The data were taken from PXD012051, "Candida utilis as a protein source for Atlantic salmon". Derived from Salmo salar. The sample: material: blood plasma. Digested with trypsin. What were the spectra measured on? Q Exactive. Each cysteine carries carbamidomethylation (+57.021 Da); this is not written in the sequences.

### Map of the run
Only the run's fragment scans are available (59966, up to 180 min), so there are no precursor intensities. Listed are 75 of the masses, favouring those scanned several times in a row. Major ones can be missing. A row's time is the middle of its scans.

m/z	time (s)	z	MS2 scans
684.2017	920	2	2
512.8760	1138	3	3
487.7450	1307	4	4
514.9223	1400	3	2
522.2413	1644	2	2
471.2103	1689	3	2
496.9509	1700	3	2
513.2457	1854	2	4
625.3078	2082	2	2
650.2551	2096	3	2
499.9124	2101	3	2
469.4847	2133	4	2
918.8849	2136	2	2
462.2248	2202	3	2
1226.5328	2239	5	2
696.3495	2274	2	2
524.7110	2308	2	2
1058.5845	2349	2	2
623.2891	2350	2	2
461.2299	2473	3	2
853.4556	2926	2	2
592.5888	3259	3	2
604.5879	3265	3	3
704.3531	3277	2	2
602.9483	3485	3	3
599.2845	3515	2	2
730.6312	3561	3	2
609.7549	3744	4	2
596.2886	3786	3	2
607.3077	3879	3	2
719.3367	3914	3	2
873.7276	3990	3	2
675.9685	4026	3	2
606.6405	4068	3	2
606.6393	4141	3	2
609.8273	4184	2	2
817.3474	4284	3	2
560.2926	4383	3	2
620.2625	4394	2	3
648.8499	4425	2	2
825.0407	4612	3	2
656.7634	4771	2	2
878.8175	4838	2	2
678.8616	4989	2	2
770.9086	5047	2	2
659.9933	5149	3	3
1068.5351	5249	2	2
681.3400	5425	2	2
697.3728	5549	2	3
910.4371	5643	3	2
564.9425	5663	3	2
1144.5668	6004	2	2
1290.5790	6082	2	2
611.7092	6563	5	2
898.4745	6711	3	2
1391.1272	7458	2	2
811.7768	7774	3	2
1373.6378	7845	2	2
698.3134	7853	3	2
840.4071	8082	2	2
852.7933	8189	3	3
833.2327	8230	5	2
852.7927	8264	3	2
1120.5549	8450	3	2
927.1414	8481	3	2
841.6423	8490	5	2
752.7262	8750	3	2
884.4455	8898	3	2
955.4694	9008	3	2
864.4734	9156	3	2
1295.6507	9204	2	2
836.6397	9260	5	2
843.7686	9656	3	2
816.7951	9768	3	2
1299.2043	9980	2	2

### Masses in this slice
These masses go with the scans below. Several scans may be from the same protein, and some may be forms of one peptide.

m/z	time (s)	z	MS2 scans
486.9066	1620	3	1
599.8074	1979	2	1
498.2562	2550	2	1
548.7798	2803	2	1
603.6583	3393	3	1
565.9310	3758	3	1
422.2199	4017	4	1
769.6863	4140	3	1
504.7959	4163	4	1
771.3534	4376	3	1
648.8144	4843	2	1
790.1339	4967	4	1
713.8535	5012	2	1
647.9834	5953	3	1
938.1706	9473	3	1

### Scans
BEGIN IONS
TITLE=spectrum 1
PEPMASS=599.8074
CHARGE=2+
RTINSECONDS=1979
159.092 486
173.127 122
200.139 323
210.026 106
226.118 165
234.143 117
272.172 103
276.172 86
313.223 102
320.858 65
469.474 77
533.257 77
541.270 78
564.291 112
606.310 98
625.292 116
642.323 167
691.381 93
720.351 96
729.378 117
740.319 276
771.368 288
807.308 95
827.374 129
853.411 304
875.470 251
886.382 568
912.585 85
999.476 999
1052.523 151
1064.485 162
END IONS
Interpreted peaks: none made
ID: none found

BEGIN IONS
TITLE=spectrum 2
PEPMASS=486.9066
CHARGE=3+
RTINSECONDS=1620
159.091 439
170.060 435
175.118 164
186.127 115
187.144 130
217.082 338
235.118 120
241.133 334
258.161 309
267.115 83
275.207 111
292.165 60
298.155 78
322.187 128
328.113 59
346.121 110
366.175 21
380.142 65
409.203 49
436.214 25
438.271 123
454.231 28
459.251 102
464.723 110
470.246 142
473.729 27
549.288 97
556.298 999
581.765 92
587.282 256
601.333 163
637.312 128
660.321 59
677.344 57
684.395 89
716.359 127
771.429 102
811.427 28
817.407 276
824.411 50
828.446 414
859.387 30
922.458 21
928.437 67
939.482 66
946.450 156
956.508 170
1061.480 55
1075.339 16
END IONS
Interpreted peaks:
mz,ion
175.12,y1 +R
322.19,y2 +F
556.30,y4 +PH
684.40,y5 +K
771.43,y6 +S
828.45,y7 +G
956.51,y8 +Q
587.28,y10^2 +GC
811.43,y7-17
939.48,y8-17
470.25,y8-17^2
258.16,a2
235.12,int PH
159.09,imm. W
ID: WVGCQGSKPHFR
Estimated confidence: near certain
Protein: Sulfhydryl oxidase (LOC106584316, A0A1S3PBL0)

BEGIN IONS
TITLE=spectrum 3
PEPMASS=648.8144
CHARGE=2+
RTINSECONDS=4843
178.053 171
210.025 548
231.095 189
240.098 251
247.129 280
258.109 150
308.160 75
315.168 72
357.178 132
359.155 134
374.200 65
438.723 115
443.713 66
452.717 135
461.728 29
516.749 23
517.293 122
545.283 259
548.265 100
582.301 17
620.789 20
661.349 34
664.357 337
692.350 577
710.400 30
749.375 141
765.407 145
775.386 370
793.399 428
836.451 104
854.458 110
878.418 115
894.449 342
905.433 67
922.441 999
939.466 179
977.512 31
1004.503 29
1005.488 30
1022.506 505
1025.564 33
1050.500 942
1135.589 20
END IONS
Interpreted peaks:
mz,ion
247.13,y2 +LD
545.28,b4
692.35,b5 +F
793.40,b6 +T
922.44,b7 +E
461.73,b7^2
1050.50,b8 +Q
582.30,b9^2 +L
357.18,y3-18
775.39,b6-18
452.72,b7-18^2
516.75,b8-18^2
664.36,a5
765.41,a6
894.45,a7
1022.51,a8
231.10,int TE
240.10,int EQ-18
258.11,int EQ
359.16,int TEQ
ID: TRTWFTEQLD
Estimated confidence: near certain
Protein: Apolipoprotein C-I (apoc1, A0A1S3N6L4)

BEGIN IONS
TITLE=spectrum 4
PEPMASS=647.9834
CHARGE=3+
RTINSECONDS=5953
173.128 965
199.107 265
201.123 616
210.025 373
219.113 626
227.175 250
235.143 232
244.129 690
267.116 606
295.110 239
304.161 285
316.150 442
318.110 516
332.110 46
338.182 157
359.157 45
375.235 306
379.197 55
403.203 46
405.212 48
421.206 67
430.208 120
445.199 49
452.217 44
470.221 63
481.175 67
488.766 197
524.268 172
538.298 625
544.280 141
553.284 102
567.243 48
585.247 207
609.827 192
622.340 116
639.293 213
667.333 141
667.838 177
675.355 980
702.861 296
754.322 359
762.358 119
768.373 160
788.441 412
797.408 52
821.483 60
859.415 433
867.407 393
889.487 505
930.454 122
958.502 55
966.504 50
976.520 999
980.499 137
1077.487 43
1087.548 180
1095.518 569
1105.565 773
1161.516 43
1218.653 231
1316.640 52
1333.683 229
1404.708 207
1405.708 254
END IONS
Interpreted peaks:
mz,ion
375.24,y3 +SLR
538.30,y4 +Y
675.36,y5 +H
338.18,y5^2
788.44,y6 +L
889.49,y7 +T
976.52,y8 +S
488.77,y8^2
1105.57,y9 +E
553.28,y9^2
1218.65,y10 +L
609.83,y10^2
1333.68,y11 +D
667.33,y11^2
1404.71,y12 +A
702.86,y12^2
768.37,y13^2 +M
244.13,b3 +SGV
958.50,y8-18
1087.55,y9-18
544.28,y9-18^2
1316.64,y11-17
173.13,int SL-28
201.12,int SL
267.12,int YM-28
295.11,int YM
318.11,int MAD
481.18,int YMAD
667.84,y11^2 13C
1405.71,y12 13C
ID: SGVYMADLESTLHYSLR
Estimated confidence: near certain
Protein: Sulfhydryl oxidase (LOC106584316, A0A1S3PBL0)

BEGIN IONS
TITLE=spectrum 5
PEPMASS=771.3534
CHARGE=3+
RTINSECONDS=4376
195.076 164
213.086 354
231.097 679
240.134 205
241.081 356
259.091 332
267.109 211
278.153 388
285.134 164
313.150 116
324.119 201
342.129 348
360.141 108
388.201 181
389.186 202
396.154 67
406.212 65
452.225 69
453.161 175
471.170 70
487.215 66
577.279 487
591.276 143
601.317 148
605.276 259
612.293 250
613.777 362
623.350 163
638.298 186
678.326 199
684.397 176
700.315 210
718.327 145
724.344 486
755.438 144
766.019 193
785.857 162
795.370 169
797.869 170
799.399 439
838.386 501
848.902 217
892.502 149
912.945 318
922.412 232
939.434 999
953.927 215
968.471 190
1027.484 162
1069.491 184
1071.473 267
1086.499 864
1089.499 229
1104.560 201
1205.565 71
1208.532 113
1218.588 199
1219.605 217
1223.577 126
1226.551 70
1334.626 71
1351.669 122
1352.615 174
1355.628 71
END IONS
Interpreted peaks:
mz,ion
278.15,y2 +MK
406.21,y3 +Q
577.28,y5 +GN
724.34,y6 +F
838.39,y7 +N
939.43,y8 +T
1086.50,y9 +F
1223.58,y10 +H
612.29,y10^2
1352.62,y11 +E
797.87,y13^2 +IE
1027.48,y17^2
259.09,b2 +EE
360.14,b3 +T
718.33,b6 +EKT
1089.50,b9 +IEE
1226.55,b10 +H
613.78,b10^2
953.93,b16^2
388.20,y3-18
389.19,y3-17
922.41,y8-17
1069.49,y9-17
1205.57,y10-18
241.08,b2-18
342.13,b3-18
471.17,b4-18
700.32,b6-18
1071.47,b9-18
1208.53,b10-18
1355.63,b11-18
785.86,b13-18^2
231.10,a2
267.11,int EH
285.13,int HF
396.15,int EEH
ID: EETEKTIEEHFTNFGNQMK
Estimated confidence: near certain
Protein: Apolipoprotein C-I (apoc1, A0A1S3N6L4)

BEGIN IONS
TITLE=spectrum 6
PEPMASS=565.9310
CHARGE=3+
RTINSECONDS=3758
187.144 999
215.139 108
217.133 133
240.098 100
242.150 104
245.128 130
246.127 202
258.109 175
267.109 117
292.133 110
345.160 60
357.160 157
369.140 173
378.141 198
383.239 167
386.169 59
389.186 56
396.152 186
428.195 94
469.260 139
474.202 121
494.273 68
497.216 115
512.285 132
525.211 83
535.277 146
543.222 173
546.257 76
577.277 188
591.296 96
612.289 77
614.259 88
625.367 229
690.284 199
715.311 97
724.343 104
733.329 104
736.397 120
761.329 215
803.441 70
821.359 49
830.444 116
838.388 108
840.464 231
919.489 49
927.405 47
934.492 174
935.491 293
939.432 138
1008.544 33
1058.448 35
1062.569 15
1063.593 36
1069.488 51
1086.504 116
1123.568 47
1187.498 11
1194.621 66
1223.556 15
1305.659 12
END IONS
Relative to scan 5, this peptide measures about 616.27 Da lighter. The peaks in common include scan 5's y5, y6, y7, y8, y9, y10 and y10^2.
Interpreted peaks:
mz,ion
577.28,y5
724.34,y6 +F
838.39,y7 +N
939.43,y8 +T
1086.50,y9 +F
1223.56,y10 +H
612.29,y10^2
215.14,b2 +TI
389.19,y3-17
821.36,y7-17
1069.49,y9-17
187.14,a2
378.14,int EEH-18
396.15,int EEH
543.22,int EEHF
ID: TIEEHFTNFGNQMK
Estimated confidence: near certain
Protein: Apolipoprotein C-I (apoc1, A0A1S3N6L4)

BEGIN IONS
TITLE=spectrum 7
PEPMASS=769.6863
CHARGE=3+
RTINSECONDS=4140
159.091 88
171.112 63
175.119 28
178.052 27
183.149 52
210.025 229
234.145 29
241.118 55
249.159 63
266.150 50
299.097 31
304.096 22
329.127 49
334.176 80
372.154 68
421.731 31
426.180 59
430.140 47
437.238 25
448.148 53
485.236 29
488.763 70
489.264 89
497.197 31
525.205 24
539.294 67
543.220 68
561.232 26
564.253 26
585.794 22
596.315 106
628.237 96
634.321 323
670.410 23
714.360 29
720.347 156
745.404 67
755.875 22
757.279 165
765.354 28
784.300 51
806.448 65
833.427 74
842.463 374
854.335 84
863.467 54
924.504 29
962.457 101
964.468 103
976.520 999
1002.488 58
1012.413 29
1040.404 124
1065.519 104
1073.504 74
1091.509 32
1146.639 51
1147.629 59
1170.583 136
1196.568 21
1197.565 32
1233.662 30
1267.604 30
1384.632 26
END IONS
Interpreted peaks:
mz,ion
234.15,y2 +SK
745.40,y7
842.46,y8 +P
421.73,y8^2
1002.49,y9 +C
1170.58,y11 +PA
585.79,y11^2
634.32,y12^2 +P
628.24,b5
757.28,b6 +E
854.34,b7 +P
1040.40,b8 +W
964.47,y17-18^2
1012.41,a8
266.15,int PPA
329.13,int PAC
426.18,int PPAC
437.24,int PPLE
497.20,int ETHE
159.09,imm. W
ID: METHEEPWPPACPPLETASK
Estimated confidence: very likely
Protein: Sulfhydryl oxidase (LOC106584316, A0A1S3PBL0)

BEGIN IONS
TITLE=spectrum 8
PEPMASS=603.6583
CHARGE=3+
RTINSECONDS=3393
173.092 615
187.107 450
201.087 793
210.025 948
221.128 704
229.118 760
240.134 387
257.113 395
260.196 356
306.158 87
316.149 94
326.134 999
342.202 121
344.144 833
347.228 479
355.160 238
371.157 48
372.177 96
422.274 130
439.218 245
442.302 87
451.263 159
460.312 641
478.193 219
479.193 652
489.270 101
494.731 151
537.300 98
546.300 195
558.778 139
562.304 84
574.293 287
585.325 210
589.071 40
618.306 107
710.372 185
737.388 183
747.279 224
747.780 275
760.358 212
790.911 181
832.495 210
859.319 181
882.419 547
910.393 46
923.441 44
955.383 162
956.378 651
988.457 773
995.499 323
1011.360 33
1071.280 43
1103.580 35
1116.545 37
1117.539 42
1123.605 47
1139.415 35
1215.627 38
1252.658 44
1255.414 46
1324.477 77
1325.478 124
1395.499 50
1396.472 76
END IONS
Interpreted peaks:
mz,ion
347.23,y3 +VTK
710.37,y6 +SEF
882.42,y8 +GD
995.50,y9 +I
1123.61,y10 +K
562.30,y10^2
1252.66,y11 +E
173.09,b3^2 +TKD
618.31,y11-17^2
ID: TKDIVEKIGDSEFVTK
Estimated confidence: very likely
Protein: Apolipoprotein C-I (apoc1, A0A1S3N6L4)

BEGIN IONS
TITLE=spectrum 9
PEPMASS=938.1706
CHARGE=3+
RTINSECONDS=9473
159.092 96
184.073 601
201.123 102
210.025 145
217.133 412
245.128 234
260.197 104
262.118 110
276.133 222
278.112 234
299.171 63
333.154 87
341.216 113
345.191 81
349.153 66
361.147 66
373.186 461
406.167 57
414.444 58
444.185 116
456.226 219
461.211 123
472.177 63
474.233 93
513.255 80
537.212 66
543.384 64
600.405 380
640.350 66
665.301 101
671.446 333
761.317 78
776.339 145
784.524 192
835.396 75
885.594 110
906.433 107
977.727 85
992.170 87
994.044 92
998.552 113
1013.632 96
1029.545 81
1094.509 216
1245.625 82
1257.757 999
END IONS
Interpreted peaks:
mz,ion
260.20,y2 +LK
543.38,y5 +GLL
600.41,y6 +G
671.45,y7 +A
784.52,y8 +L
1013.63,y10 +QT
1257.76,y12 +PF
278.11,b2 +YN
349.15,b3 +A
406.17,b4 +G
537.21,b5 +M
761.32,b7-17
299.17,int LQG
333.15,int QGF
341.22,int GGLL
373.19,int PFQ
461.21,int QGFQ
474.23,int PFQT
ID: YNAGMLQGFQFNALPFQTLAGGLLLK
Estimated confidence: very likely
Protein: Galectin-3-binding protein A (LOC106613533, A0A1S3T456)

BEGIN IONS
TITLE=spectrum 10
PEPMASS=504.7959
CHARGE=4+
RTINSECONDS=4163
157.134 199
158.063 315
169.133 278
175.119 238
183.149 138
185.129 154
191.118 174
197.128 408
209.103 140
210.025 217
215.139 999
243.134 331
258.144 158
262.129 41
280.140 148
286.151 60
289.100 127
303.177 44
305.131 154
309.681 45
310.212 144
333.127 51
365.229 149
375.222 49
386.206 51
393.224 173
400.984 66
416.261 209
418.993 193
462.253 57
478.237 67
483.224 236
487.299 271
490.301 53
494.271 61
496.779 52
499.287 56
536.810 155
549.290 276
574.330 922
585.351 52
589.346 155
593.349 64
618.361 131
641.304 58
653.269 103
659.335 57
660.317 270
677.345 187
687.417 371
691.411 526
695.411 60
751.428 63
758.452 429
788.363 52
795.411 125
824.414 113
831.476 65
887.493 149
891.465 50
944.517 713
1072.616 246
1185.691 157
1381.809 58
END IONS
Interpreted peaks:
mz,ion
175.12,y1 +R
303.18,y2 +Q
416.26,y3 +L
487.30,y4 +A
574.33,y5 +S
687.42,y6 +L
758.45,y7 +A
887.49,y8 +E
944.52,y9 +G
1072.62,y10 +K
536.81,y10^2
1185.69,y11 +I
593.35,y11^2
1381.81,y13 +PV
691.41,y13^2
243.13,b2 +LE
831.48,b8
286.15,y2-17
751.43,y14-17^2
215.14,a2
157.13,int LA-28
169.13,int PV-28
185.13,int LA
197.13,int PV
209.10,int AH
280.14,int AAH
310.21,int PVI
386.21,int KGEA
393.22,int LAAH
ID: LELAAHPVIKGEALSALQR
Estimated confidence: near certain
Protein: Sulfhydryl oxidase (LOC106584316, A0A1S3PBL0)

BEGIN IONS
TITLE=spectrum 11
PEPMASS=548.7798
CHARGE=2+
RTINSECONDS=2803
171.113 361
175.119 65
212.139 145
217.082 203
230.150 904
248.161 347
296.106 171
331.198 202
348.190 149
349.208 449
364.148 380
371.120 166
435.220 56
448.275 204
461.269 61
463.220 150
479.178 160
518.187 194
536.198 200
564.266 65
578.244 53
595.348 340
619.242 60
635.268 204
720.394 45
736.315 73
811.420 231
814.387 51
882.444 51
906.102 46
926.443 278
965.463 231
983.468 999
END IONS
Interpreted peaks:
mz,ion
248.16,y2 +KT
349.21,y3 +T
448.28,y4 +V
595.35,y5 +F
811.42,y7 +SE
926.44,y8 +D
983.47,y9 +G
171.11,b2 +IG
230.15,y2-18
331.20,y3-18
965.46,y9-18
217.08,int SE
348.19,int FVT
364.15,int SEF
463.22,int SEFV
479.18,int DSEF
ID: IGDSEFVTKT
Estimated confidence: near certain
Protein: Apolipoprotein C-I (apoc1, A0A1S3N6L4)

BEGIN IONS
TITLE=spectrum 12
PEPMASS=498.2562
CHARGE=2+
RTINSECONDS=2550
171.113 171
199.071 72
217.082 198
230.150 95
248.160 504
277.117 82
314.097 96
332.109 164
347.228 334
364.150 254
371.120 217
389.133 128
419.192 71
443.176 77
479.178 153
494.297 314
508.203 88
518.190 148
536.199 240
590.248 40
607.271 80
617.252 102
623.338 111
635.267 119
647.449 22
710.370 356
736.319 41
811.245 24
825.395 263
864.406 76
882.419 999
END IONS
Against scan 11, this peptide measures about 101.05 Da lighter. The peaks in common include that scan's b2. Shifted by that mass: scan 11's y3 to 248.16 (y2 here), y4 to 347.23 (y3 here), y5 to 494.30 (y4 here), y7 to 710.37 (y6 here), y8 to 825.40 (y7 here).
Interpreted peaks:
mz,ion
248.16,y2 +TK
347.23,y3 +V
494.30,y4 +F
623.34,y5 +E
710.37,y6 +S
825.40,y7 +D
882.42,y8 +G
171.11,b2 +IG
230.15,y2-18
864.41,y8-18
199.07,int SE-18
217.08,int SE
277.12,int EF
314.10,int DSE-18
332.11,int DSE
364.15,int SEF
479.18,int DSEF
ID: IGDSEFVTK
Estimated confidence: near certain
Protein: Apolipoprotein C-I (apoc1, A0A1S3N6L4)

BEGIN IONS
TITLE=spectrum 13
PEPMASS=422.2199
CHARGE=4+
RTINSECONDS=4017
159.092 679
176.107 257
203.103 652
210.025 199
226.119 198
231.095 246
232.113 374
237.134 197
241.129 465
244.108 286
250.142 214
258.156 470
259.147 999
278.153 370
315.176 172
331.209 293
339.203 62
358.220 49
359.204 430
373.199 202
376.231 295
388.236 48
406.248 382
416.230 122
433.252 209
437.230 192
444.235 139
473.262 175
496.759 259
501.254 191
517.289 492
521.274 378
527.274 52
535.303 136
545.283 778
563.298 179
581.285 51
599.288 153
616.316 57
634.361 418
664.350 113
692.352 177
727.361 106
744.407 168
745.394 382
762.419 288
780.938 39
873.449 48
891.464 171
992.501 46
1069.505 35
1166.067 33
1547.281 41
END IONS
Interpreted peaks:
mz,ion
278.15,y2 +MK
406.25,y3 +K
521.27,y4 +D
634.36,y5 +L
762.42,y6 +Q
891.46,y7 +E
992.50,y8 +T
496.76,y8^2
258.16,b2 +TR
359.20,b3 +T
545.28,b4 +W
692.35,b5 +F
388.24,y3-18
744.41,y6-18
745.39,y6-17
373.20,y6-17^2
873.45,y7-18
437.23,y7-18^2
241.13,b2-17
527.27,b4-18
331.21,a3
517.29,a4
444.24,int RTW
159.09,imm. W
ID: TRTWFTEQLDKMK as its M+2 isotope
Estimated confidence: near certain
Protein: Apolipoprotein C-I (apoc1, A0A1S3N6L4)

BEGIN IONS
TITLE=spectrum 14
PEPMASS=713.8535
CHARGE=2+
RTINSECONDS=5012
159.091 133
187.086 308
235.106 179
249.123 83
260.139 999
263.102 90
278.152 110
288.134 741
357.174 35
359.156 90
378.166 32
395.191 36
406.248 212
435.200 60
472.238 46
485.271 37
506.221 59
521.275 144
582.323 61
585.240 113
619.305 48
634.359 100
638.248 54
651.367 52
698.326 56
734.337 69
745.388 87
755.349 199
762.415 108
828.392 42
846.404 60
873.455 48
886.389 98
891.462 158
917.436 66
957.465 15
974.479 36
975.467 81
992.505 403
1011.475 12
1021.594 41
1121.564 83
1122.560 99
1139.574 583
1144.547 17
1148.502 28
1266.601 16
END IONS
Interpreted peaks:
mz,ion
278.15,y2 +MK
406.25,y3 +K
521.28,y4 +D
634.36,y5 +L
762.42,y6 +Q
891.46,y7 +E
992.51,y8 +T
1139.57,y9 +F
288.13,b2 +TW
435.20,b3 +F
745.39,y6-17
873.46,y7-18
1121.56,y9-18
260.14,a2
249.12,int FT
357.17,int QLD
359.16,int TEQ
378.17,int FTE
472.24,int TEQL
485.27,int QLDK
506.22,int FTEQ
159.09,imm. W
1122.56,y9-18 13C
ID: TWFTEQLDKMK
Estimated confidence: near certain
Protein: Apolipoprotein C-I (apoc1, A0A1S3N6L4)

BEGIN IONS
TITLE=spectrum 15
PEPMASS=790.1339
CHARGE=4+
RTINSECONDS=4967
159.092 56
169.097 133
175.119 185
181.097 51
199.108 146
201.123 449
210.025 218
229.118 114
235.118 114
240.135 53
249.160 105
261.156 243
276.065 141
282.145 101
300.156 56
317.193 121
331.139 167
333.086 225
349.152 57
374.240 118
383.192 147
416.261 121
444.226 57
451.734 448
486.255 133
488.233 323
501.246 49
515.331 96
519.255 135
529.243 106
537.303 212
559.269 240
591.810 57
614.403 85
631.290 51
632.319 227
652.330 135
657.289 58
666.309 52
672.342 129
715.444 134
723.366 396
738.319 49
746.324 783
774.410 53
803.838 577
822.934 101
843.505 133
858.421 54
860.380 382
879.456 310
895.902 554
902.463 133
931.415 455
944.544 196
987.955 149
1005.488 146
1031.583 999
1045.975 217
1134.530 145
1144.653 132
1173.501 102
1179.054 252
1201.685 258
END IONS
Interpreted peaks:
mz,ion
175.12,y1 +R
632.32,y5
902.46,y7 +NR
451.73,y7^2
666.31,y11^2
746.32,y12^2 +C
803.84,y13^2 +D
860.38,y14^2 +I
895.90,y15^2 +A
931.42,y16^2 +A
987.96,y17^2 +L
1179.05,y21^2
229.12,b2 +DI
486.26,b4 +KE
591.81,b10^2
235.12,b4-17^2
201.12,a2
169.10,int PA
276.07,int DC
300.16,int DLA
383.19,int PAVD
444.23,int KEW
159.09,imm. W
ID: DIKEWKPAVDLAAIDCANEDNRPICSR as its M+1 isotope
Estimated confidence: near certain
Protein: Sulfhydryl oxidase (LOC106584316, A0A1S3PBL0)

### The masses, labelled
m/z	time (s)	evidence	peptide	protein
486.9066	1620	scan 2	WVGCQGSKPHFR	Sulfhydryl oxidase (A0A1S3PBL0)
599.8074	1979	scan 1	not assigned	-
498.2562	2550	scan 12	IGDSEFVTK	apoc1
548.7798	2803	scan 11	IGDSEFVTKT	apoc1
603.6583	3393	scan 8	TKDIVEKIGDSEFVTK	apoc1
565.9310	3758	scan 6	TIEEHFTNFGNQMK	apoc1
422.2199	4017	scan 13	TRTWFTEQLDKMK as its M+2 isotope	apoc1
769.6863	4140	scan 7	METHEEPWPPACPPLETASK	Sulfhydryl oxidase (A0A1S3PBL0)
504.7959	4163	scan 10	LELAAHPVIKGEALSALQR	Sulfhydryl oxidase (A0A1S3PBL0)
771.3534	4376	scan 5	EETEKTIEEHFTNFGNQMK	apoc1
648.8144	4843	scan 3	TRTWFTEQLD	apoc1
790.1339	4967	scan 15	DIKEWKPAVDLAAIDCANEDNRPICSR as its M+1 isotope	Sulfhydryl oxidase (A0A1S3PBL0)
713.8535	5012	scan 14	TWFTEQLDKMK	apoc1
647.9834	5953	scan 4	SGVYMADLESTLHYSLR	Sulfhydryl oxidase (A0A1S3PBL0)
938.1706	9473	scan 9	YNAGMLQGFQFNALPFQTLAGGLLLK	Galectin-3-binding protein A (A0A1S3T456)

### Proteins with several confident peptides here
- Scans 2, 4, 7, 10 and 15: 5 peptides of Sulfhydryl oxidase (LOC106584316, A0A1S3PBL0). These scans cover residues 95-121, 164-183, 307-342 and 402-413 of its 812 residues.
- Scans 3, 5, 6, 8, 11, 12, 13 and 14: 8 peptides of Apolipoprotein C-I (apoc1, A0A1S3N6L4). These scans cover residues 21-39 and 49-77 of its 87 residues.